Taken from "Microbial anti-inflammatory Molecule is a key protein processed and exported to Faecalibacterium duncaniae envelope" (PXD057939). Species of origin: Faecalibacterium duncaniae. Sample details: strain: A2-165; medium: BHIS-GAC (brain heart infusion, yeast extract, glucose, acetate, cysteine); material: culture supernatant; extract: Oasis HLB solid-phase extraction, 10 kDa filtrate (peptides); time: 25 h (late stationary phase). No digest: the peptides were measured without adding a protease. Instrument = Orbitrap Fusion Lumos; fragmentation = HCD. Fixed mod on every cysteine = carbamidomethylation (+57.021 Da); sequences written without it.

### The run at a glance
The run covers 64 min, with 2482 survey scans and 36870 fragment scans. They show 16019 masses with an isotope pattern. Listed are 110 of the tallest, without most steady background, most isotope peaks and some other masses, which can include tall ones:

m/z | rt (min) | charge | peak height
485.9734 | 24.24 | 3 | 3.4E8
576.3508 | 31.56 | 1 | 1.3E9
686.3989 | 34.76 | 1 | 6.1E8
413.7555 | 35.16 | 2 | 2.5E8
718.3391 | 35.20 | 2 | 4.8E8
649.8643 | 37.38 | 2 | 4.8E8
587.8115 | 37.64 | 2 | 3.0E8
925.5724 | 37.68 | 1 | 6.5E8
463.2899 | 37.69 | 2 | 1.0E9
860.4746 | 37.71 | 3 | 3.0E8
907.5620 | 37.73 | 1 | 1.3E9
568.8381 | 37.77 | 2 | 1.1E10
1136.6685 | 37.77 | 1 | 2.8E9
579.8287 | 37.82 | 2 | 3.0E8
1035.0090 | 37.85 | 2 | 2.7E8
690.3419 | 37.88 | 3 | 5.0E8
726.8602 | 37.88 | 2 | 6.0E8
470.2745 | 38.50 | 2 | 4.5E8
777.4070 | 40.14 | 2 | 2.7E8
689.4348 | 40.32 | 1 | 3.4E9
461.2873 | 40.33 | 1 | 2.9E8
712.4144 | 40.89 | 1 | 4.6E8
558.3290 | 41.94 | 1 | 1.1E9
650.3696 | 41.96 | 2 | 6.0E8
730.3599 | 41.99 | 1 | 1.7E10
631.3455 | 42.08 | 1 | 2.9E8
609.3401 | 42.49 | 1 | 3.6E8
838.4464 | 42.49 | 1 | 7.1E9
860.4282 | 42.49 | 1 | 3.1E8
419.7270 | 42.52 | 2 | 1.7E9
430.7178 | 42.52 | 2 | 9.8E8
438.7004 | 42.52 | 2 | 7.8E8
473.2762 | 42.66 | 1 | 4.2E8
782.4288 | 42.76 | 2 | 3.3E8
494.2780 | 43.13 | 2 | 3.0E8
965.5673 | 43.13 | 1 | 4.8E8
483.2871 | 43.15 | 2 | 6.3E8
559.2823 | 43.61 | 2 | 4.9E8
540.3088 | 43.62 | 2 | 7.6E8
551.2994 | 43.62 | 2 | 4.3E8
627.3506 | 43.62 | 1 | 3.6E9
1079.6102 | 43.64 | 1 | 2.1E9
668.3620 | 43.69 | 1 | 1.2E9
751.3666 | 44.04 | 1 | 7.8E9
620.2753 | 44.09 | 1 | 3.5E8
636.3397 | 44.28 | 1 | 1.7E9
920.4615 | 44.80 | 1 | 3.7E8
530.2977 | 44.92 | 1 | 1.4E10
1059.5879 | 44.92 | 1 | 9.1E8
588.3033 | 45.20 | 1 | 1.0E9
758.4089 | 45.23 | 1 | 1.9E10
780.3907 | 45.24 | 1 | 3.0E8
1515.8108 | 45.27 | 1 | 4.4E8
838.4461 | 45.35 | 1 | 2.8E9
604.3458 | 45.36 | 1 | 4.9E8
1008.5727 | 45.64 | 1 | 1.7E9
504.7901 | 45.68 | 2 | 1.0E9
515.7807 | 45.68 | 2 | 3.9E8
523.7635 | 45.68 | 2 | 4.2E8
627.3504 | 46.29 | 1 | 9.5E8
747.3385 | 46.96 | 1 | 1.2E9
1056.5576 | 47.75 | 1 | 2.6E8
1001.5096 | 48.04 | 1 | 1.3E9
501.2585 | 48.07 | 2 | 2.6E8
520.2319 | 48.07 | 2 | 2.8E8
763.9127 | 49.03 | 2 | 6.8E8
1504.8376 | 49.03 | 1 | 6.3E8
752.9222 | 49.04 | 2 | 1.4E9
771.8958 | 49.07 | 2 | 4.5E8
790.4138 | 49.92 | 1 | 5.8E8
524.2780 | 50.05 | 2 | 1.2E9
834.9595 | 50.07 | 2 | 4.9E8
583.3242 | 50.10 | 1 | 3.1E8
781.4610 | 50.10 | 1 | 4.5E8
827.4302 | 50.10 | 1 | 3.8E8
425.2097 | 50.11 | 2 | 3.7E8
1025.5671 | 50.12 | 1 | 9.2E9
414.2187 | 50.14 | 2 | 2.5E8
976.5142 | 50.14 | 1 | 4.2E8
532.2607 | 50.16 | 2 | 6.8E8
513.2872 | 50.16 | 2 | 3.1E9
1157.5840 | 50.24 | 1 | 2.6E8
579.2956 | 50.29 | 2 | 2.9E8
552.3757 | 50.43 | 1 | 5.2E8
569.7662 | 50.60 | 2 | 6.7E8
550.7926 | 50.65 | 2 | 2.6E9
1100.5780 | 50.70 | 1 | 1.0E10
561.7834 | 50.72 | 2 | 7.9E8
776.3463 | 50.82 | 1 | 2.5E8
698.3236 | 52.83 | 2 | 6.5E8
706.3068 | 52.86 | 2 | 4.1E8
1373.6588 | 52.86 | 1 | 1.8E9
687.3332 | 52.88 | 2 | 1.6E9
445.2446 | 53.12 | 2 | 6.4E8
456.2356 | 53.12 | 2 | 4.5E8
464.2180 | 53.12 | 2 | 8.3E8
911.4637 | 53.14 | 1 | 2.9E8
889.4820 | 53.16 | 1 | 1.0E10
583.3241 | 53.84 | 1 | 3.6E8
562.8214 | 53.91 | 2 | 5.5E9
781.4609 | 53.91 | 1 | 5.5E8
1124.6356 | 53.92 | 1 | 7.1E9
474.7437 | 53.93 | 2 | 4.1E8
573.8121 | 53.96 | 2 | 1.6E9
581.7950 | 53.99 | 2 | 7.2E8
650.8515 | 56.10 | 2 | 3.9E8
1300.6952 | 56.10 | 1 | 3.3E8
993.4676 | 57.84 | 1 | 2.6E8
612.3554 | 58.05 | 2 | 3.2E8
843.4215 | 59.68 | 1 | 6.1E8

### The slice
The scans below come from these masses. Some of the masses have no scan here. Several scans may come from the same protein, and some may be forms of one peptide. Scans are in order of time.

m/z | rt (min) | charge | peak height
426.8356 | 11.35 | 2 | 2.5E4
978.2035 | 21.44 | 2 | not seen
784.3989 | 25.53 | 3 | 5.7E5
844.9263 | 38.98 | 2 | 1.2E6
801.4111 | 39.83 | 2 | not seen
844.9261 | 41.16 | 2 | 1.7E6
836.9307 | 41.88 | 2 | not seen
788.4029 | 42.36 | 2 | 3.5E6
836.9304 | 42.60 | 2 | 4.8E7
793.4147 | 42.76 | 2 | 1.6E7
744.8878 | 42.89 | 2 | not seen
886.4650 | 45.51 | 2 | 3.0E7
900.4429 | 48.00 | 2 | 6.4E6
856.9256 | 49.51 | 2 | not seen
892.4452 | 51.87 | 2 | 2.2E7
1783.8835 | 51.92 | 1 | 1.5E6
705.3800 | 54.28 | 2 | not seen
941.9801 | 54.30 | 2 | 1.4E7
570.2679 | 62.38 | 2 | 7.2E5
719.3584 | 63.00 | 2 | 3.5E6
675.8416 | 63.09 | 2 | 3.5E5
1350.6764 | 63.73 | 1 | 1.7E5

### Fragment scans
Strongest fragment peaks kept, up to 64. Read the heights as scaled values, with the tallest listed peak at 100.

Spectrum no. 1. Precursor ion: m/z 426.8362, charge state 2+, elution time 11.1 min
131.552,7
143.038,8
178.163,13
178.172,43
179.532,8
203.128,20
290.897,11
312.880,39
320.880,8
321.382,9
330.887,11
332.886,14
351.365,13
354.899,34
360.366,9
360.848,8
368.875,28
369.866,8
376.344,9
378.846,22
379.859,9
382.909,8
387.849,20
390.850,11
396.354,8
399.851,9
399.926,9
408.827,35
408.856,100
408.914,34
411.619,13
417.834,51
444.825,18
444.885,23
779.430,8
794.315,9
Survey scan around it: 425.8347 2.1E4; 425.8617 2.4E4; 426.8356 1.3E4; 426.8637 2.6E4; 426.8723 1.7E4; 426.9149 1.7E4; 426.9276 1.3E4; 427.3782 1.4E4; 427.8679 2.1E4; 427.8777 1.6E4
Proposed peptide: no peptide assigned

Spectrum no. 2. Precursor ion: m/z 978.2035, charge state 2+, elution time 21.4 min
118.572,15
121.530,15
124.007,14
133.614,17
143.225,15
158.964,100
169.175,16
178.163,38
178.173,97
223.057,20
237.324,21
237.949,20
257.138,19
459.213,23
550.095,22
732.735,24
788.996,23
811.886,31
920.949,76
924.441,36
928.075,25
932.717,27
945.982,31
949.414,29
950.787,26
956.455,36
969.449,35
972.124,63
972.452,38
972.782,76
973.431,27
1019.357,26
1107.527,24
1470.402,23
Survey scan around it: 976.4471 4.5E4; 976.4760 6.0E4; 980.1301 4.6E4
Proposed peptide: no reliable match

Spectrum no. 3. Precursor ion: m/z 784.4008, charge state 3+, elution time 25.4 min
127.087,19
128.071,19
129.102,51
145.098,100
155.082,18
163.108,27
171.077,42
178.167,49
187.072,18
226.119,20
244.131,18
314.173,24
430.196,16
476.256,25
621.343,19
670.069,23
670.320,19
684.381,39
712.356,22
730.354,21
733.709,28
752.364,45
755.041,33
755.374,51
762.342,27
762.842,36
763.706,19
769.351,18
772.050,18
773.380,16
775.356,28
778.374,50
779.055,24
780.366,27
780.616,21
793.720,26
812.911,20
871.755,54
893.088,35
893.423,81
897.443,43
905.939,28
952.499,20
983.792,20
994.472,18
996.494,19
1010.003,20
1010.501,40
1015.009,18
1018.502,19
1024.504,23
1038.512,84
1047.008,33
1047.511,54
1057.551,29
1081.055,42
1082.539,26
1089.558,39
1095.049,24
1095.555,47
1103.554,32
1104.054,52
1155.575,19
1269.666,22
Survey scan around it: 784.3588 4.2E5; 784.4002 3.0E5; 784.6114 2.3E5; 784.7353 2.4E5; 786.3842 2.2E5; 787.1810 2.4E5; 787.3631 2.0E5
Proposed peptide: no confident match

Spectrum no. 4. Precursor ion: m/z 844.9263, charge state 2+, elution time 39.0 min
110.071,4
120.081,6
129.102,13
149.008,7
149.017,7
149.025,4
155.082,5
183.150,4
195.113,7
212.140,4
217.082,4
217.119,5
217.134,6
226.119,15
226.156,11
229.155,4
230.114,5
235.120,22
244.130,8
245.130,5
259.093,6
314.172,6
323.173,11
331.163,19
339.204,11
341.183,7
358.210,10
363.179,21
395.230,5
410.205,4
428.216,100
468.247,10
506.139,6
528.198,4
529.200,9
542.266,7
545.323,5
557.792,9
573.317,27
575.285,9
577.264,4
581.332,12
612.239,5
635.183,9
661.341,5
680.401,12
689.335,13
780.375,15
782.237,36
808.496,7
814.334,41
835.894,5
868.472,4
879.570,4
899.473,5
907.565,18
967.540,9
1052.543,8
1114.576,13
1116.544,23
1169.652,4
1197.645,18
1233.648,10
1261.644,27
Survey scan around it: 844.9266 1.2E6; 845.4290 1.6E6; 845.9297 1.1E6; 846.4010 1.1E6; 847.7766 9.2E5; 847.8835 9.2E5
Proposed peptide: PHQPLPPTVM[Oxidation]FPPQS
Reliability: very high
Source protein: Beta-casein (CSN2, P02666, Bos taurus), a common contaminant
Ion assignments: 331.163 y3, 428.216 y4, 575.285 y5, 1116.544 y10, 235.120 b2, 363.179 b3, 573.317 b5, 868.472 b8, 967.540 b9, 1114.576 b10, 557.792 b10++, 1261.644 b11, 217.082 y2-NH3, 410.205 y4-H2O, 1052.543 y10-CH4SO, 1197.645 b11-CH4SO, 545.323 a5, 1233.648 a11, 195.113 internal-PP, 217.134 internal-FP-CO, 226.119 internal-QP, 245.130 internal-FP, 323.173 internal-PPQ, 339.204 internal-QPL, 395.230 internal-PPTV, 542.266 internal-PPTVM[Oxidation], 689.335 internal-PPTVM[Oxidation]F, 110.071 immonium H, 120.081 immonium F

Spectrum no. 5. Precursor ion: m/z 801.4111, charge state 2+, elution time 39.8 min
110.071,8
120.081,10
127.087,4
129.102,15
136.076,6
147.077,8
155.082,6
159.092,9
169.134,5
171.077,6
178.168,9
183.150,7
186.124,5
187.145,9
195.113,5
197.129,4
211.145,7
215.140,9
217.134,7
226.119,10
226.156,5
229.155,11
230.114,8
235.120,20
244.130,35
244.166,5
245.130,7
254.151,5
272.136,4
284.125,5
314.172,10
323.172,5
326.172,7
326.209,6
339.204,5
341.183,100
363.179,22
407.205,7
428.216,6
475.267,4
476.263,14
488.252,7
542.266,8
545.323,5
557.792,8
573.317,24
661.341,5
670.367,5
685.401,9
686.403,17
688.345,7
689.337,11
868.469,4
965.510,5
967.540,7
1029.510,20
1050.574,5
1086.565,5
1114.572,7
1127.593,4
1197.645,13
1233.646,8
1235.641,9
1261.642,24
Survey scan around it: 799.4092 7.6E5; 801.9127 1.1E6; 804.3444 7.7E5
Relative to scan 4, this peptide measures about 87.03 Da lighter. Shared peaks include that scan's b2, b3, b5, b8, b9, b10, b10++ and b11. Shifted by that mass: scan 4's y3 to 244.130 (y2 here), y4 to 341.183 (y3 here), y5 to 488.252 (y4 here), y10 to 1029.510 (y9 here).
Proposed peptide: PHQPLPPTVM[Oxidation]FPPQ
Reliability: very high
Source protein: Beta-casein (CSN2, P02666, Bos taurus), a common contaminant
Ion assignments: 147.077 y1, 244.130 y2, 341.183 y3, 488.252 y4, 1029.510 y9, 235.120 b2, 363.179 b3, 573.317 b5, 670.367 b6, 868.469 b8, 967.540 b9, 1114.572 b10, 557.792 b10++, 1261.642 b11, 226.119 y2-H2O, 323.172 y3-H2O, 965.510 y9-CH4SO, 475.267 b9-H2O++, 1050.574 b10-CH4SO, 1197.645 b11-CH4SO, 545.323 a5, 1233.646 a11, 183.150 internal-PL-CO, 195.113 internal-PP, 211.145 internal-PL, 217.134 internal-FP-CO, 245.130 internal-FP, 339.204 internal-QPL, 476.263 internal-HQPL, 542.266 internal-PPTVM[Oxidation], 689.337 internal-PPTVM[Oxidation]F, 110.071 immonium H, 120.081 immonium F

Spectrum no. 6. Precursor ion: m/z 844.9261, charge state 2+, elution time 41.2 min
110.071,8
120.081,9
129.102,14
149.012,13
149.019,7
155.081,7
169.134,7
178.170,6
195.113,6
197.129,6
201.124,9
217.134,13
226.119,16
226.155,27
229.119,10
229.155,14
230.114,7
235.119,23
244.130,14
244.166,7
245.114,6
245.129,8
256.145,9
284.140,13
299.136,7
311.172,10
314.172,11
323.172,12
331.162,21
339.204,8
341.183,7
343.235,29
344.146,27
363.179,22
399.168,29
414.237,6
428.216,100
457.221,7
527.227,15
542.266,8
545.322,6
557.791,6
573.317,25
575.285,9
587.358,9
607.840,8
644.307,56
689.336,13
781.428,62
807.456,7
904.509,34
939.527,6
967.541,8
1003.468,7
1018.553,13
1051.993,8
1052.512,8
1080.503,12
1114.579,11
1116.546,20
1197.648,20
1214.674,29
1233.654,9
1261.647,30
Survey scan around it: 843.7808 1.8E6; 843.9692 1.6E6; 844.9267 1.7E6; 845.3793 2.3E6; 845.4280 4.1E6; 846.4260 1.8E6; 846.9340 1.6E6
Same precursor as scan 4, but 2 min later. The peaks in common include scan 4's b9, b10, b10++, b11, y3, y4, y5 and y10.
Proposed peptide: PHQPLPPTVM[Oxidation]FPPQS
Reliability: very high
Source protein: Beta-casein (CSN2, P02666, Bos taurus), a common contaminant
Ion assignments: 331.162 y3, 428.216 y4, 575.285 y5, 1116.546 y10, 235.119 b2, 363.179 b3, 573.317 b5, 967.541 b9, 1114.579 b10, 557.791 b10++, 1261.647 b11, 1197.648 b11-CH4SO, 545.322 a5, 1233.654 a11, 323.172 internal-PPQ, 339.204 internal-QPL, 542.266 internal-PPTVM[Oxidation], 689.336 internal-PPTVM[Oxidation]F, 110.071 immonium H, 120.081 immonium F

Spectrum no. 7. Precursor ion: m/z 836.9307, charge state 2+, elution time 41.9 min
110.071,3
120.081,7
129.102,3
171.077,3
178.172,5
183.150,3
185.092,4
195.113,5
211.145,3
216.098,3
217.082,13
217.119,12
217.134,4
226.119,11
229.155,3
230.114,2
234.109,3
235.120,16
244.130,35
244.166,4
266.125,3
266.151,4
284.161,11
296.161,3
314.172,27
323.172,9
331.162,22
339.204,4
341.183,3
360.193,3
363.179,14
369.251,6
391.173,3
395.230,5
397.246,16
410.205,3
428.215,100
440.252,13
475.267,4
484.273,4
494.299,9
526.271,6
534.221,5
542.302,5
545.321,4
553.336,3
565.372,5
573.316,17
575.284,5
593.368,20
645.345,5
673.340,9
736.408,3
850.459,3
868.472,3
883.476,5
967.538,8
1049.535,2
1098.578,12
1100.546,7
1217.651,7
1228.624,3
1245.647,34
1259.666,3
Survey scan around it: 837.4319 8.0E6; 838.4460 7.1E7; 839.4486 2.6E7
Against scan 6, the neutral mass is about 15.99 Da lighter. Shared peaks include scan 6's b2, b3, b5, b9, y3, y4 and y5. Moved by the same mass: scan 6's b10 to 1098.578, b11 to 1245.647, y10 to 1100.546.
Proposed peptide: PHQPLPPTVMFPPQS
Reliability: very high
Source protein: Beta-casein (CSN2, P02666, Bos taurus), a common contaminant
Ion assignments: 234.109 y2, 331.162 y3, 428.215 y4, 575.284 y5, 1100.546 y10, 235.120 b2, 363.179 b3, 573.316 b5, 868.472 b8, 967.538 b9, 484.273 b9++, 1098.578 b10, 1245.647 b11, 216.098 y2-H2O, 217.082 y2-NH3, 410.205 y4-H2O, 850.459 b8-H2O, 475.267 b9-H2O++, 1228.624 b11-NH3, 545.321 a5, 1217.651 a11, 183.150 internal-PL-CO, 195.113 internal-PP, 211.145 internal-PL, 226.119 internal-QP, 266.125 internal-HQ, 296.161 internal-PPT, 323.172 internal-PPQ, 339.204 internal-QPL, 395.230 internal-PPTV, 526.271 internal-PPTVM, 673.340 internal-PPTVMF, 110.071 immonium H, 120.081 immonium F

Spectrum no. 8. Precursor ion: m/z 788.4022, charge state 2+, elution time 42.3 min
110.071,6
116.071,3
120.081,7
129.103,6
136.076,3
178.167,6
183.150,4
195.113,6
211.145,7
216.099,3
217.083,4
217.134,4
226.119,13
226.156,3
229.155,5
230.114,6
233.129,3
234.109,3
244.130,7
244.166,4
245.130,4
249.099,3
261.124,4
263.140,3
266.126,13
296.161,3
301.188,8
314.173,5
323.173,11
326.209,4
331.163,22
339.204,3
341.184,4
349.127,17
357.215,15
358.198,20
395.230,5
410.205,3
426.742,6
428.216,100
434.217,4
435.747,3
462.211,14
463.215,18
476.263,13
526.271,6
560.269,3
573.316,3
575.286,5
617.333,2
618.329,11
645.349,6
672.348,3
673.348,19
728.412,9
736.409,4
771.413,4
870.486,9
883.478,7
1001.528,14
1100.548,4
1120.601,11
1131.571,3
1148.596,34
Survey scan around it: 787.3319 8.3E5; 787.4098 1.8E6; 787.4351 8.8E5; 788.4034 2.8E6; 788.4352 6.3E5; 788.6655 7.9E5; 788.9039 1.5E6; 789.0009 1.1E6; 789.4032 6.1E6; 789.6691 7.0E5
Relative to scan 7, this peptide measures about 97.06 Da lighter. Shared peaks include that scan's y2, y3, y4, y5 and y10. Shifted by that mass, divided by the ion's charge: that scan's b3 to 266.126 (b2 here), b5 to 476.263 (b4 here), b8 to 771.413 (b7 here), b9 to 870.486 (b8 here), b9++ to 435.747 (b8++ here).
Proposed peptide: HQPLPPTVMFPPQS
Reliability: very high
Source protein: Beta-casein (CSN2, P02666, Bos taurus), a common contaminant
Ion assignments: 234.109 y2, 331.163 y3, 428.216 y4, 575.286 y5, 1100.548 y10, 266.126 b2, 476.263 b4, 573.316 b5, 771.413 b7, 870.486 b8, 435.747 b8++, 1001.528 b9, 1148.596 b10, 216.099 y2-H2O, 217.083 y2-NH3, 410.205 y4-H2O, 249.099 b2-NH3, 426.742 b8-H2O++, 1131.571 b10-NH3, 1120.601 a10, 183.150 internal-PL-CO, 195.113 internal-PP, 211.145 internal-PL, 217.134 internal-FP-CO, 226.119 internal-QP, 245.130 internal-FP, 296.161 internal-PPT, 323.173 internal-PPQ, 339.204 internal-QPL, 395.230 internal-PPTV, 526.271 internal-PPTVM, 110.071 immonium H, 120.081 immonium F

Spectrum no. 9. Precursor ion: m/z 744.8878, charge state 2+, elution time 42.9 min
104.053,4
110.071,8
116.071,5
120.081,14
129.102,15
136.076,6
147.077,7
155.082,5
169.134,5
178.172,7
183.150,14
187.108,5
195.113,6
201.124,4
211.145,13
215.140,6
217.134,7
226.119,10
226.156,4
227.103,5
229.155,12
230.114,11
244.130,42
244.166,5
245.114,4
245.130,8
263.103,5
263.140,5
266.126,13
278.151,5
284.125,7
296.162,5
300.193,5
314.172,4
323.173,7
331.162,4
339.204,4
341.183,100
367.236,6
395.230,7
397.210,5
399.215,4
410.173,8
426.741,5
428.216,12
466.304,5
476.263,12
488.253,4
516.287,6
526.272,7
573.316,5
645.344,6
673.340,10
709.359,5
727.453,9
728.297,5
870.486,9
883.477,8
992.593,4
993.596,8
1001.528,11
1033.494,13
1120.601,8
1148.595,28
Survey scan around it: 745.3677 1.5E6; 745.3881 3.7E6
Compared with scan 8, this peptide measures about 87.03 Da lighter. Recurring here: scan 8's b2, b4, b5, b8, b9 and b10. Shifted by that mass: scan 8's y2 to 147.077 (y1 here), y3 to 244.130 (y2 here), y4 to 341.183 (y3 here), y5 to 488.253 (y4 here).
Proposed peptide: HQPLPPTVMFPPQ
Reliability: very high
Source protein: Beta-casein (CSN2, P02666, Bos taurus), a common contaminant
Ion assignments: 147.077 y1, 244.130 y2, 341.183 y3, 488.253 y4, 266.126 b2, 476.263 b4, 573.316 b5, 870.486 b8, 1001.528 b9, 1148.595 b10, 226.119 y2-H2O, 227.103 y2-NH3, 323.173 y3-H2O, 426.741 b8-H2O++, 1120.601 a10, 183.150 internal-PL-CO, 195.113 internal-PP, 201.124 internal-TV, 211.145 internal-PL, 217.134 internal-FP-CO, 245.130 internal-FP, 278.151 internal-PPT-H2O, 296.162 internal-PPT, 339.204 internal-QPL, 395.230 internal-PPTV, 526.272 internal-PPTVM, 673.340 internal-PPTVMF, 104.053 immonium M, 110.071 immonium H, 120.081 immonium F

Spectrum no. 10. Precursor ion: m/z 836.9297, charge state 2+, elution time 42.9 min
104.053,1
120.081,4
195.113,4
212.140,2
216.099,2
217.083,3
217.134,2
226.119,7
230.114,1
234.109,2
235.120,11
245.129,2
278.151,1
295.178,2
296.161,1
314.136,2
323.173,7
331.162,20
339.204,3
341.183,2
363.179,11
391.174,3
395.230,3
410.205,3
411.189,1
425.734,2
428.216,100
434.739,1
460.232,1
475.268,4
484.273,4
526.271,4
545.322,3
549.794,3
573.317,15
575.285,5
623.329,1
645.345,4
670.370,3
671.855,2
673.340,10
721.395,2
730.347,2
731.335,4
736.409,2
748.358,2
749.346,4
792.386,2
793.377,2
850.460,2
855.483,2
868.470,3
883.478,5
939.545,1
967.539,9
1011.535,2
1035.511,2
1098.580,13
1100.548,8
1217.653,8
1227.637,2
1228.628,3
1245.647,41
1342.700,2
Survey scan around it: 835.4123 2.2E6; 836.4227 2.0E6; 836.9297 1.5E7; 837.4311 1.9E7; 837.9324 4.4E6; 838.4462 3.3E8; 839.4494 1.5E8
Same precursor as scan 7. The peaks in common include scan 7's b9++, b10, b11, y2, y3, y4, y5 and y10.
Proposed peptide: PHQPLPPTVMFPPQS
Reliability: very high
Source protein: Beta-casein (CSN2, P02666, Bos taurus), a common contaminant
Ion assignments: 234.109 y2, 331.162 y3, 428.216 y4, 575.285 y5, 1100.548 y10, 235.120 b2, 363.179 b3, 460.232 b4, 573.317 b5, 670.370 b6, 868.470 b8, 434.739 b8++, 967.539 b9, 484.273 b9++, 1098.580 b10, 549.794 b10++, 1245.647 b11, 623.329 b11++, 1342.700 b12, 671.855 b12++, 216.099 y2-H2O, 217.083 y2-NH3, 314.136 y3-NH3, 410.205 y4-H2O, 411.189 y4-NH3, 850.460 b8-H2O, 425.734 b8-H2O++, 475.268 b9-H2O++, 1227.637 b11-H2O, 1228.628 b11-NH3, 545.322 a5, 939.545 a9, 1217.653 a11, 195.113 internal-PP, 217.134 internal-FP-CO, 226.119 internal-QP, 245.129 internal-FP, 278.151 internal-PPT-H2O, 296.161 internal-PPT, 323.173 internal-PPQ, 339.204 internal-QPL, 395.230 internal-PPTV, 526.271 internal-PPTVM, 673.340 internal-PPTVMF, 104.053 immonium M, 120.081 immonium F

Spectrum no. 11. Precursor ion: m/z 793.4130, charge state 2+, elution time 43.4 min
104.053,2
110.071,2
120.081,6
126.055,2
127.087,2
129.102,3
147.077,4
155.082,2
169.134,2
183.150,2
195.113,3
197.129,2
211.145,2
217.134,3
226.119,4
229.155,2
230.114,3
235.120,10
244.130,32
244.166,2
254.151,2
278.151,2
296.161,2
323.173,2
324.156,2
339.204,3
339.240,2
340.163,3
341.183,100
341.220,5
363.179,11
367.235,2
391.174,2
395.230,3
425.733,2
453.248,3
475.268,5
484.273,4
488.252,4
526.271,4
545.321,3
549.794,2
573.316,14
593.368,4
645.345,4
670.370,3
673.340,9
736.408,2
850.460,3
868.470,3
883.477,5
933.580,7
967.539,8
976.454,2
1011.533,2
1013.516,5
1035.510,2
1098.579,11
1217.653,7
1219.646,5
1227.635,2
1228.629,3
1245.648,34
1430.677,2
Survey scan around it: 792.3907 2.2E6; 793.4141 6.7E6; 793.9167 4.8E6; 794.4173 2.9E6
Compared with scan 5, the neutral mass is about 16.00 Da lighter. The peaks in common include scan 5's b5, b6, b8, b9, y1, y2, y3 and y4. Moved by the same mass, divided by the ion's charge: that scan's b10 to 1098.579, b10++ to 549.794, b11 to 1245.648, y9 to 1013.516.
Proposed peptide: PHQPLPPTVMFPPQ
Reliability: very high
Source protein: Beta-casein (CSN2, P02666, Bos taurus), a common contaminant
Ion assignments: 147.077 y1, 244.130 y2, 341.183 y3, 488.252 y4, 1013.516 y9, 235.120 b2, 363.179 b3, 573.316 b5, 670.370 b6, 868.470 b8, 967.539 b9, 484.273 b9++, 1098.579 b10, 549.794 b10++, 1245.648 b11, 226.119 y2-H2O, 323.173 y3-H2O, 324.156 y3-NH3, 850.460 b8-H2O, 425.733 b8-H2O++, 475.268 b9-H2O++, 1227.635 b11-H2O, 1228.629 b11-NH3, 545.321 a5, 1217.653 a11, 183.150 internal-PL-CO, 195.113 internal-PP, 211.145 internal-PL, 278.151 internal-PPT-H2O, 296.161 internal-PPT, 339.204 internal-QPL, 395.230 internal-PPTV, 526.271 internal-PPTVM, 673.340 internal-PPTVMF, 104.053 immonium M, 110.071 immonium H, 120.081 immonium F

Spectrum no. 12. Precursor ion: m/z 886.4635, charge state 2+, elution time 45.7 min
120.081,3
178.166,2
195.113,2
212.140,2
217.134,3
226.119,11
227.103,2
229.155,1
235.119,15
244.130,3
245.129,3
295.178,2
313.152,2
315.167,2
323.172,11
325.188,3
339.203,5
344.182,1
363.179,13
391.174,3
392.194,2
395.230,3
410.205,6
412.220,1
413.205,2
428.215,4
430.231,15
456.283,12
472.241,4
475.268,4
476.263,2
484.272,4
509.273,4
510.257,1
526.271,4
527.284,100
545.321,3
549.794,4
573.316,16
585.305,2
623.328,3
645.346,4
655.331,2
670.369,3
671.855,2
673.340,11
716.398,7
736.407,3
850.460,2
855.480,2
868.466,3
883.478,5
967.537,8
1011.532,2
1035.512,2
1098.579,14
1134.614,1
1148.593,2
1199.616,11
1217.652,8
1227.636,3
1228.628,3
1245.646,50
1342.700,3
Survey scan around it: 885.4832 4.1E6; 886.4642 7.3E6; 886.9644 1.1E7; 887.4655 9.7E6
Against scan 7, the neutral mass is about 99.07 Da heavier. Recurring here: that scan's b2, b3, b5, b8, b9, b9++, b10 and b11. Shifted by that mass: that scan's y3 to 430.231 (y4 here), y4 to 527.284 (y5 here), y10 to 1199.616 (y11 here).
Proposed peptide: PHQPLPPTVMFPPQSV
Reliability: very high
Source protein: Beta-casein (CSN2, P02666, Bos taurus), a common contaminant
Ion assignments: 430.231 y4, 527.284 y5, 1199.616 y11, 235.119 b2, 363.179 b3, 573.316 b5, 670.369 b6, 868.466 b8, 967.537 b9, 484.272 b9++, 1098.579 b10, 549.794 b10++, 1245.646 b11, 623.328 b11++, 1342.700 b12, 671.855 b12++, 315.167 y3-H2O, 412.220 y4-H2O, 413.205 y4-NH3, 509.273 y5-H2O, 510.257 y5-NH3, 850.460 b8-H2O, 475.268 b9-H2O++, 1227.636 b11-H2O, 1228.628 b11-NH3, 545.321 a5, 1217.652 a11, 195.113 internal-PP, 217.134 internal-FP-CO, 226.119 internal-QP, 245.129 internal-FP, 313.152 internal-PQS, 323.172 internal-PPQ, 339.203 internal-QPL, 395.230 internal-PPTV, 410.205 internal-PPQS, 476.263 internal-HQPL, 526.271 internal-PPTVM, 673.340 internal-PPTVMF, 120.081 immonium F

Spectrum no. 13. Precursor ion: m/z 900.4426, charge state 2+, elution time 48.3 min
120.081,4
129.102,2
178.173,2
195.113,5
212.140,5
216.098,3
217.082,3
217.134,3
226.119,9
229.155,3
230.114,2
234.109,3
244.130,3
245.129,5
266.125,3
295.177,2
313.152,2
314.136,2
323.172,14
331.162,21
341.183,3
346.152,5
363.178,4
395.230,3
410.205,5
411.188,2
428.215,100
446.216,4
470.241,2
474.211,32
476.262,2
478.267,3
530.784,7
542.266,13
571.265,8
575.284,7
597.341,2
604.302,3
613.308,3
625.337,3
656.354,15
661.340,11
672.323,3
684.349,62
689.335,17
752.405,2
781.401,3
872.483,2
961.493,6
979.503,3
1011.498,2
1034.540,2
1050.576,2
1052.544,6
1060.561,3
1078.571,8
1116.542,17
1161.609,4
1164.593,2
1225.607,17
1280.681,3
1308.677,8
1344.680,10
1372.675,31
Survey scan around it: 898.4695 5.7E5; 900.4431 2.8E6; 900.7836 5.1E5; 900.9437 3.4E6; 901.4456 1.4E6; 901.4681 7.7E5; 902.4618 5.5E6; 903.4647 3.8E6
Against scan 4, the neutral mass is about 111.03 Da heavier. Recurring here: scan 4's y3, y4, y5 and y10. Moved by the same mass: that scan's b2 to 346.152 (b3 here), b3 to 474.211 (b4 here), b5 to 684.349 (b6 here), b8 to 979.503 (b9 here), b9 to 1078.571 (b10 here).
Proposed peptide: [Gln->pyro-Glu]-QPHQPLPPTVM[Oxidation]FPPQS
Reliability: very high
Source protein: Beta-casein (CSN2, P02666, Bos taurus), a common contaminant
Ion assignments: 234.109 y2, 331.162 y3, 428.215 y4, 575.284 y5, 1116.542 y10, 346.152 b3, 474.211 b4, 571.265 b5, 684.349 b6, 781.401 b7, 979.503 b9, 1078.571 b10, 1225.607 b11, 613.308 b11++, 1372.675 b12, 216.098 y2-H2O, 217.082 y2-NH3, 313.152 y3-H2O, 314.136 y3-NH3, 410.205 y4-H2O, 411.188 y4-NH3, 1052.544 y10-CH4SO, 1308.677 y12-H2O, 961.493 b9-H2O, 1060.561 b10-H2O, 530.784 b10-H2O++, 1161.609 b11-CH4SO, 604.302 b11-H2O++, 446.216 a4, 656.354 a6, 1050.576 a10, 1344.680 a12, 195.113 internal-PP, 217.134 internal-FP-CO, 226.119 internal-QP, 245.129 internal-FP, 266.125 internal-HQ, 323.172 internal-PPQ, 363.178 internal-PHQ, 395.230 internal-PPTV, 470.241 internal-FPPQ, 476.262 internal-HQPL, 542.266 internal-PPTVM[Oxidation], 689.335 internal-PPTVM[Oxidation]F, 120.081 immonium F

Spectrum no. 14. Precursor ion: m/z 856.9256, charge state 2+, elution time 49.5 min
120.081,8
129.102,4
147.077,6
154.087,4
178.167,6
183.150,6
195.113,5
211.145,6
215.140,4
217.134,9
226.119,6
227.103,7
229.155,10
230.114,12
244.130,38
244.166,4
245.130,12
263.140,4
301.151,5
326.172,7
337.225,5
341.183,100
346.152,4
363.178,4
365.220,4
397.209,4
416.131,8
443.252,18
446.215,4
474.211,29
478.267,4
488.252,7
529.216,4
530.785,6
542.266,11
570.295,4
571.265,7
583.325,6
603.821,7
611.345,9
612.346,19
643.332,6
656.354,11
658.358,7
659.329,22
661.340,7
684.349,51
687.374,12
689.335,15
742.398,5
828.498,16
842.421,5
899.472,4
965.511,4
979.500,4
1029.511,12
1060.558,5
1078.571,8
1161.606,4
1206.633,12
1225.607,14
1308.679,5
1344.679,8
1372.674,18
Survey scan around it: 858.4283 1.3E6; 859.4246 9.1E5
Against scan 13, the neutral mass is about 87.03 Da lighter. Shared peaks include scan 13's b3, b4, b5, b6, b9, b10, b11 and b12. Moved by the same mass: that scan's y2 to 147.077 (y1 here), y3 to 244.130 (y2 here), y4 to 341.183 (y3 here), y5 to 488.252 (y4 here), y10 to 1029.511 (y9 here).
Proposed peptide: [Gln->pyro-Glu]-QPHQPLPPTVM[Oxidation]FPPQ
Reliability: very high
Source protein: Beta-casein (CSN2, P02666, Bos taurus), a common contaminant
Ion assignments: 147.077 y1, 244.130 y2, 341.183 y3, 488.252 y4, 1029.511 y9, 346.152 b3, 474.211 b4, 571.265 b5, 684.349 b6, 979.500 b9, 1078.571 b10, 1225.607 b11, 1372.674 b12, 226.119 y2-H2O, 227.103 y2-NH3, 965.511 y9-CH4SO, 1060.558 b10-H2O, 530.785 b10-H2O++, 1161.606 b11-CH4SO, 1308.679 b12-CH4SO, 446.215 a4, 656.354 a6, 1344.679 a12, 183.150 internal-PL-CO, 195.113 internal-PP, 211.145 internal-PL, 217.134 internal-FP-CO, 245.130 internal-FP, 363.178 internal-PHQ, 542.266 internal-PPTVM[Oxidation], 689.335 internal-PPTVM[Oxidation]F, 120.081 immonium F

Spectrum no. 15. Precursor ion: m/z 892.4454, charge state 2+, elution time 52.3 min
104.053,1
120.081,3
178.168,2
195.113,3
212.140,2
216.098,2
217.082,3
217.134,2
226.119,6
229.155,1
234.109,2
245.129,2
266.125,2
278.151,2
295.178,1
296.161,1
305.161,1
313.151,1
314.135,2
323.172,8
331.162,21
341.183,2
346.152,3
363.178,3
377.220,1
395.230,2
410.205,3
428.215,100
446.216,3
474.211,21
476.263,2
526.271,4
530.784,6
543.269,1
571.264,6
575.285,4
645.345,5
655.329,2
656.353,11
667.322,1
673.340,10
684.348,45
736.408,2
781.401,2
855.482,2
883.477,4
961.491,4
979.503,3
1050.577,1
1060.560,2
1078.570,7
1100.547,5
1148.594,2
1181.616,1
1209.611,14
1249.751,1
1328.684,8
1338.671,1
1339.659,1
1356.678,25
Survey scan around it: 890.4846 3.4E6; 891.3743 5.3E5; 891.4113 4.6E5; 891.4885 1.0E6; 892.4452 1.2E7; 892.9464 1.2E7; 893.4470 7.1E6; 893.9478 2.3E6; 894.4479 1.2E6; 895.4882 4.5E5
Relative to scan 13, the neutral mass is about 15.99 Da lighter. Recurring here: that scan's b6, b7, b9, b10, y2, y3, y4 and y5. Moved by the same mass: that scan's b11 to 1209.611, b12 to 1356.678, y10 to 1100.547.
Proposed peptide: [Gln->pyro-Glu]-QPHQPLPPTVMFPPQS
Reliability: very high
Source protein: Beta-casein (CSN2, P02666, Bos taurus), a common contaminant
Ion assignments: 234.109 y2, 331.162 y3, 428.215 y4, 575.285 y5, 1100.547 y10, 346.152 b3, 474.211 b4, 571.264 b5, 684.348 b6, 781.401 b7, 979.503 b9, 1078.570 b10, 1209.611 b11, 1356.678 b12, 216.098 y2-H2O, 217.082 y2-NH3, 313.151 y3-H2O, 314.135 y3-NH3, 410.205 y4-H2O, 667.322 b6-NH3, 961.491 b9-H2O, 1060.560 b10-H2O, 530.784 b10-H2O++, 1338.671 b12-H2O, 1339.659 b12-NH3, 446.216 a4, 543.269 a5, 656.353 a6, 1050.577 a10, 1181.616 a11, 1328.684 a12, 195.113 internal-PP, 217.134 internal-FP-CO, 226.119 internal-QP, 245.129 internal-FP, 266.125 internal-HQ, 278.151 internal-PPT-H2O, 296.161 internal-PPT, 323.172 internal-PPQ, 363.178 internal-PHQ, 395.230 internal-PPTV, 476.263 internal-HQPL, 526.271 internal-PPTVM, 673.340 internal-PPTVMF, 104.053 immonium M, 120.081 immonium F

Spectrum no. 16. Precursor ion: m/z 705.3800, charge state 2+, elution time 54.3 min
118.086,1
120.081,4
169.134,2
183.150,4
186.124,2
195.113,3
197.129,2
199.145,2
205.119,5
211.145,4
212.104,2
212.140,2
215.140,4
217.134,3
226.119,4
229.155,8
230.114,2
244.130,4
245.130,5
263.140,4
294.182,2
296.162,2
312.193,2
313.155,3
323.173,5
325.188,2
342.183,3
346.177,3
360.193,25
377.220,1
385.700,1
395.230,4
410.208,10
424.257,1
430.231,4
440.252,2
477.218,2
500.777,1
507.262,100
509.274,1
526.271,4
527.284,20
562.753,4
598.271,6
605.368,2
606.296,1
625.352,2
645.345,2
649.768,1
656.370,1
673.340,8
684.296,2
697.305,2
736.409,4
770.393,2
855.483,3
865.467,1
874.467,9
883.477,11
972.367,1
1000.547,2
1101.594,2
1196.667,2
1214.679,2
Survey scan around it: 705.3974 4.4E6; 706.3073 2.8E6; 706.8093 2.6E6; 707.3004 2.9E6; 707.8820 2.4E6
Compared with scan 12, this peptide measures about 362.17 Da lighter. Recurring here: scan 12's y4 and y5. Shifted by that mass: scan 12's b5 to 211.145 (b2 here), b9 to 605.368 (b6 here), b10 to 736.409 (b7 here), b11 to 883.477 (b8 here).
Proposed peptide: PLPPTVMFPPQSV
Reliability: very high
Source protein: Beta-casein (CSN2, P02666, Bos taurus), a common contaminant
Ion assignments: 118.086 y1, 205.119 y2, 430.231 y4, 527.284 y5, 211.145 b2, 605.368 b6, 736.409 b7, 883.477 b8, 509.274 y5-H2O, 865.467 b8-H2O, 183.150 a2, 855.483 a8, 120.081 immonium F

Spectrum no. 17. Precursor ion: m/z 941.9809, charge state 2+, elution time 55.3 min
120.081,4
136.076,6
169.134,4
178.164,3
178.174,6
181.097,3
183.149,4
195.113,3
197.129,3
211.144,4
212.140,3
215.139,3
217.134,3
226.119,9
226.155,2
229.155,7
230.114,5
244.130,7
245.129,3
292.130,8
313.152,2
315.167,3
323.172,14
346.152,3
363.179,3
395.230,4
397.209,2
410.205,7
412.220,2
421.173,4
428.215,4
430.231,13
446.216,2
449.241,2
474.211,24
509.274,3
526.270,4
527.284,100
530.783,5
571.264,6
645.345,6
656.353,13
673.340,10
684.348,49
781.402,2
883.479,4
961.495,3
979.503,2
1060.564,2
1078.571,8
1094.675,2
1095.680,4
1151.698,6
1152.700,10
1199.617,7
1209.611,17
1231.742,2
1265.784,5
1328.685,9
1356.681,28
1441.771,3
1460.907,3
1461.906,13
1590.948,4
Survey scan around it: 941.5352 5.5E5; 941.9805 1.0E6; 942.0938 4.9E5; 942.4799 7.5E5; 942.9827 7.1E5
Compared with scan 15, this peptide measures about 99.07 Da heavier. The peaks in common include that scan's b4, b5, b6, b7, b9, b10, b11 and b12. Moved by the same mass: that scan's y3 to 430.231 (y4 here), y4 to 527.284 (y5 here), y10 to 1199.617 (y11 here).
Proposed peptide: [Gln->pyro-Glu]-QPHQPLPPTVMFPPQSV
Reliability: very high
Source protein: Beta-casein (CSN2, P02666, Bos taurus), a common contaminant
Ion assignments: 430.231 y4, 527.284 y5, 1199.617 y11, 346.152 b3, 474.211 b4, 571.264 b5, 684.348 b6, 781.402 b7, 979.503 b9, 1078.571 b10, 1209.611 b11, 1356.681 b12, 315.167 y3-H2O, 412.220 y4-H2O, 509.274 y5-H2O, 961.495 b9-H2O, 1060.564 b10-H2O, 530.783 b10-H2O++, 181.097 a2, 446.216 a4, 656.353 a6, 1328.685 a12, 183.149 internal-PL-CO, 195.113 internal-PP, 211.144 internal-PL, 217.134 internal-FP-CO, 226.119 internal-QP, 245.129 internal-FP, 313.152 internal-PQS, 323.172 internal-PPQ, 363.179 internal-PHQ, 395.230 internal-PPTV, 410.205 internal-PPQS, 526.270 internal-PPTVM, 673.340 internal-PPTVMF, 120.081 immonium F

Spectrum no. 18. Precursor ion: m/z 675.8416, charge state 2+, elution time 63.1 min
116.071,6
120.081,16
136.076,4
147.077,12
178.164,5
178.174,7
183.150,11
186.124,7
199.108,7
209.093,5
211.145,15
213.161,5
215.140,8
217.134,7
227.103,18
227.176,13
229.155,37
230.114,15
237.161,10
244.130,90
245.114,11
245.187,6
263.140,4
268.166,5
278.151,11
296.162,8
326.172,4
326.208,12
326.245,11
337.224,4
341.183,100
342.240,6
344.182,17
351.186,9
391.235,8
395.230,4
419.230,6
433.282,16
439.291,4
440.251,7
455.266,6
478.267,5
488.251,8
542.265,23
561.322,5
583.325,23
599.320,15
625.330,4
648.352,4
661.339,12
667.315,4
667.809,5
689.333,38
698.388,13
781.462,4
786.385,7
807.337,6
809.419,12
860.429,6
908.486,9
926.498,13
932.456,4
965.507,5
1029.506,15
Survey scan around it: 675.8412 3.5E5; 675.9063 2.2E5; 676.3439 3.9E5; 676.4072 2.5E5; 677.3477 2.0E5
Compared with scan 14, this peptide measures about 362.17 Da lighter. Recurring here: that scan's y1, y2, y3, y4 and y9. Moved by the same mass: scan 14's b5 to 209.093 (b2 here).
Proposed peptide: [Gln->pyro-Glu]-QPLPPTVM[Oxidation]FPPQ
Reliability: very high
Source protein: Beta-casein (CSN2, P02666, Bos taurus), a common contaminant
Ion assignments: 147.077 y1, 244.130 y2, 341.183 y3, 488.251 y4, 932.456 y8, 1029.506 y9, 209.093 b2, 419.230 b4, 227.103 y2-NH3, 965.507 y9-CH4SO, 599.320 b6-H2O, 698.388 b7-H2O, 391.235 a4, 278.151 internal-PPT-H2O, 296.162 internal-PPT, 395.230 internal-PPTV, 542.265 internal-PPTVM[Oxidation], 689.333 internal-PPTVM[Oxidation]F, 120.081 immonium F

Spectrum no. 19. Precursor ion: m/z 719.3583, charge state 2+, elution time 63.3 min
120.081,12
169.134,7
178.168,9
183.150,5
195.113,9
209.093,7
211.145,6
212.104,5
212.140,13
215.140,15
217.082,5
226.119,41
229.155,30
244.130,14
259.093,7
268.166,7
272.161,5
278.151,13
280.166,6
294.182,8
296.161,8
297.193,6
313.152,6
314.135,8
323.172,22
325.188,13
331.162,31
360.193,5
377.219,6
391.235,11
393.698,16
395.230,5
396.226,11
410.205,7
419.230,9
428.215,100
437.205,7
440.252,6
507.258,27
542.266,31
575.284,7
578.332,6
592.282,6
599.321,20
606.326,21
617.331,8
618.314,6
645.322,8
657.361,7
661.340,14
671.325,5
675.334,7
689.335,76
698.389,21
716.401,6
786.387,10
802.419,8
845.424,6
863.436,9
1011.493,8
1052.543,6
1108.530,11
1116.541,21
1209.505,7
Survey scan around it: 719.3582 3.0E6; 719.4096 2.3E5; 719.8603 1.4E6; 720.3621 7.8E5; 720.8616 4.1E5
Against scan 18, the neutral mass is about 87.03 Da heavier. Recurring here: scan 18's b2 and b4. Moved by the same mass: that scan's y2 to 331.162 (y3 here), y3 to 428.215 (y4 here), y4 to 575.284 (y5 here), y9 to 1116.541 (y10 here).
Proposed peptide: [Gln->pyro-Glu]-QPLPPTVM[Oxidation]FPPQS
Reliability: very high
Source protein: Beta-casein (CSN2, P02666, Bos taurus), a common contaminant
Ion assignments: 331.162 y3, 428.215 y4, 575.284 y5, 1116.541 y10, 209.093 b2, 419.230 b4, 617.331 b6, 716.401 b7, 863.436 b8, 217.082 y2-NH3, 313.152 y3-H2O, 314.135 y3-NH3, 410.205 y4-H2O, 1052.543 y10-CH4SO, 599.321 b6-H2O, 698.389 b7-H2O, 845.424 b8-H2O, 294.182 a3, 391.235 a4, 278.151 internal-PPT-H2O, 296.161 internal-PPT, 323.172 internal-PPQ, 395.230 internal-PPTV, 542.266 internal-PPTVM[Oxidation], 592.282 internal-PTVM[Oxidation]F, 689.335 internal-PPTVM[Oxidation]F, 120.081 immonium F

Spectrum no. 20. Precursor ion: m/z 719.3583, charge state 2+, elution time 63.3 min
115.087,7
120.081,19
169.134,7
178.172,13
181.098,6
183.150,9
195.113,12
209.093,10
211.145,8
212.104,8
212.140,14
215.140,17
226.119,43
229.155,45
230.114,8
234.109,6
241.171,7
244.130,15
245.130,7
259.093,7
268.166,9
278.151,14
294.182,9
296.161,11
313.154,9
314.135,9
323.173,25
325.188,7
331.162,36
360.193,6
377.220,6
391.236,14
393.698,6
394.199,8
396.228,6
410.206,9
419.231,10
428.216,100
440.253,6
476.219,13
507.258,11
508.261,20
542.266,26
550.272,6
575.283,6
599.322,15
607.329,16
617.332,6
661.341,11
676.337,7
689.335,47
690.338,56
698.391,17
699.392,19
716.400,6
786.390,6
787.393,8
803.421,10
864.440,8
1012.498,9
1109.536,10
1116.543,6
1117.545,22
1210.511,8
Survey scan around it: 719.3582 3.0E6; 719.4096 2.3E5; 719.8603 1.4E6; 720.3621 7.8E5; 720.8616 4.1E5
The same precursor as scan 19 and at about the same time. The peaks in common include scan 19's b2, b4, b6, b7, y3, y4, y5 and y10.
Proposed peptide: [Gln->pyro-Glu]-QPLPPTVM[Oxidation]FPPQS
Reliability: very high
Source protein: Beta-casein (CSN2, P02666, Bos taurus), a common contaminant
Ion assignments: 234.109 y2, 331.162 y3, 428.216 y4, 575.283 y5, 1116.543 y10, 209.093 b2, 419.231 b4, 617.332 b6, 716.400 b7, 313.154 y3-H2O, 314.135 y3-NH3, 410.206 y4-H2O, 599.322 b6-H2O, 698.391 b7-H2O, 181.098 a2, 294.182 a3, 391.236 a4, 278.151 internal-PPT-H2O, 296.161 internal-PPT, 323.173 internal-PPQ, 542.266 internal-PPTVM[Oxidation], 689.335 internal-PPTVM[Oxidation]F, 120.081 immonium F

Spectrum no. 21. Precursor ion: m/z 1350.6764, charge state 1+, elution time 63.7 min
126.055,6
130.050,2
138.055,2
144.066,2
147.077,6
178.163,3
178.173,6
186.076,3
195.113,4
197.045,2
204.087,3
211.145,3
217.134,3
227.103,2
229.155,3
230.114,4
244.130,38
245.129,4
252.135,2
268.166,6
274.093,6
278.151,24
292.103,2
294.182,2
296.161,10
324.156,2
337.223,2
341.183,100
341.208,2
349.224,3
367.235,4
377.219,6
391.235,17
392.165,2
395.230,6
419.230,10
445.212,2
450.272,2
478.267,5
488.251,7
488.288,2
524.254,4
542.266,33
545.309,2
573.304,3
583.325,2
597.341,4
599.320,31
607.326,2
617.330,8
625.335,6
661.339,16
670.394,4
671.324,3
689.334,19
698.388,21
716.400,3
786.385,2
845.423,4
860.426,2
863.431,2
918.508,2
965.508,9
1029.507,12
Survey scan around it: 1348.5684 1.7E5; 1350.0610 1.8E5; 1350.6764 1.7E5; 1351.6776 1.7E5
The same neutral mass as scan 18, in a different charge state. Recurring here: that scan's b4, y1, y2, y3, y4 and y9.
Proposed peptide: [Gln->pyro-Glu]-QPLPPTVM[Oxidation]FPPQ
Reliability: very high
Source protein: Beta-casein (CSN2, P02666, Bos taurus), a common contaminant
Ion assignments: 147.077 y1, 244.130 y2, 341.183 y3, 488.251 y4, 1029.507 y9, 419.230 b4, 617.330 b6, 716.400 b7, 863.431 b8, 965.508 y9-CH4SO, 599.320 b6-H2O, 698.388 b7-H2O, 845.423 b8-H2O, 294.182 a3, 391.235 a4, 195.113 internal-PP, 211.145 internal-PL, 217.134 internal-FP-CO, 245.129 internal-FP, 278.151 internal-PPT-H2O, 296.161 internal-PPT, 392.165 internal-M[Oxidation]FP, 395.230 internal-PPTV, 445.212 internal-PTVM[Oxidation], 542.266 internal-PPTVM[Oxidation], 689.334 internal-PPTVM[Oxidation]F

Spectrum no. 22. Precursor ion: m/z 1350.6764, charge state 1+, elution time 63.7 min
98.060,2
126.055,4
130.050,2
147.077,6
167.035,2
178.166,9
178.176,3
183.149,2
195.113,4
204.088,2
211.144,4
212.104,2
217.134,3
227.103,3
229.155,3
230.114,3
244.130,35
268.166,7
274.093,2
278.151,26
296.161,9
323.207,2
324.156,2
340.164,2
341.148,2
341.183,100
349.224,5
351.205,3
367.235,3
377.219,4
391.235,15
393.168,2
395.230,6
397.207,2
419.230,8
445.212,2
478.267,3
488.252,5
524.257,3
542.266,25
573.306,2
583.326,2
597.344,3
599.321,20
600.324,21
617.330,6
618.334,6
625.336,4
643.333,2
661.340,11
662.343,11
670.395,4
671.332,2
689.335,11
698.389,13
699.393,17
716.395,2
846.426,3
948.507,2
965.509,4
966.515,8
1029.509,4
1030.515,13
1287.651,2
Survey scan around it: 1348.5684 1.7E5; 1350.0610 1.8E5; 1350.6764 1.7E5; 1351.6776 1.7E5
The same precursor as scan 21 and at about the same time. Recurring here: that scan's b4, b6, b7, y1, y2, y3, y4 and y9.
Proposed peptide: [Gln->pyro-Glu]-QPLPPTVM[Oxidation]FPPQ
Reliability: very high
Source protein: Beta-casein (CSN2, P02666, Bos taurus), a common contaminant
Ion assignments: 147.077 y1, 244.130 y2, 341.183 y3, 488.252 y4, 1029.509 y9, 419.230 b4, 617.330 b6, 716.395 b7, 965.509 y9-CH4SO, 599.321 b6-H2O, 698.389 b7-H2O, 391.235 a4, 183.149 internal-PL-CO, 195.113 internal-PP, 211.144 internal-PL, 278.151 internal-PPT-H2O, 296.161 internal-PPT, 395.230 internal-PPTV, 445.212 internal-PTVM[Oxidation], 542.266 internal-PPTVM[Oxidation], 689.335 internal-PPTVM[Oxidation]F

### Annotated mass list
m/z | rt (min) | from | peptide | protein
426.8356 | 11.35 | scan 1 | unassigned | -
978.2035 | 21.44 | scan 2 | unassigned | -
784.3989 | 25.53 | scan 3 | unassigned | -
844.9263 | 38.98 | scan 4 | PHQPLPPTVM[Oxidation]FPPQS | CSN2 of Bos taurus, a contaminant
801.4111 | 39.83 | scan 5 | PHQPLPPTVM[Oxidation]FPPQ | CSN2 of Bos taurus, a contaminant
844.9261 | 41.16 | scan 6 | PHQPLPPTVM[Oxidation]FPPQS | CSN2 of Bos taurus, a contaminant
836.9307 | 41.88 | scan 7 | PHQPLPPTVMFPPQS | CSN2 of Bos taurus, a contaminant
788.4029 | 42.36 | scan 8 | HQPLPPTVMFPPQS | CSN2 of Bos taurus, a contaminant
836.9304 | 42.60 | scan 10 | PHQPLPPTVMFPPQS | CSN2 of Bos taurus, a contaminant
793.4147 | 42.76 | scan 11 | PHQPLPPTVMFPPQ | CSN2 of Bos taurus, a contaminant
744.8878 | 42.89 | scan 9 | HQPLPPTVMFPPQ | CSN2 of Bos taurus, a contaminant
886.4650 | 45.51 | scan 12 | PHQPLPPTVMFPPQSV | CSN2 of Bos taurus, a contaminant
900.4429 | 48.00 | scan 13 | [Gln->pyro-Glu]-QPHQPLPPTVM[Oxidation]FPPQS | CSN2 of Bos taurus, a contaminant
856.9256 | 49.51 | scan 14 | [Gln->pyro-Glu]-QPHQPLPPTVM[Oxidation]FPPQ | CSN2 of Bos taurus, a contaminant
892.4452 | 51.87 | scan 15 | [Gln->pyro-Glu]-QPHQPLPPTVMFPPQS | CSN2 of Bos taurus, a contaminant
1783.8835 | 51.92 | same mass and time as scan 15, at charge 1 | [Gln->pyro-Glu]-QPHQPLPPTVMFPPQS | CSN2 of Bos taurus, a contaminant
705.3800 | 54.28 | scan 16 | PLPPTVMFPPQSV | CSN2 of Bos taurus, a contaminant
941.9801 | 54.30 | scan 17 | [Gln->pyro-Glu]-QPHQPLPPTVMFPPQSV | CSN2 of Bos taurus, a contaminant
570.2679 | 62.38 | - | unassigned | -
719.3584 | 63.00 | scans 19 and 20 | [Gln->pyro-Glu]-QPLPPTVM[Oxidation]FPPQS | CSN2 of Bos taurus, a contaminant
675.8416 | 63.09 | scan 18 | [Gln->pyro-Glu]-QPLPPTVM[Oxidation]FPPQ | CSN2 of Bos taurus, a contaminant
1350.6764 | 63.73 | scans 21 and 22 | [Gln->pyro-Glu]-QPLPPTVM[Oxidation]FPPQ | CSN2 of Bos taurus, a contaminant

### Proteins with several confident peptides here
- Scans 4, 5, 6, 7, 8, 9, 10, 11, 12, 13, 14, 15, 16, 17, 18, 19, 20, 21 and 22: 11 peptides of Beta-casein (CSN2, P02666, Bos taurus), a common contaminant. These scans cover residues 161-177 of its 224 residues.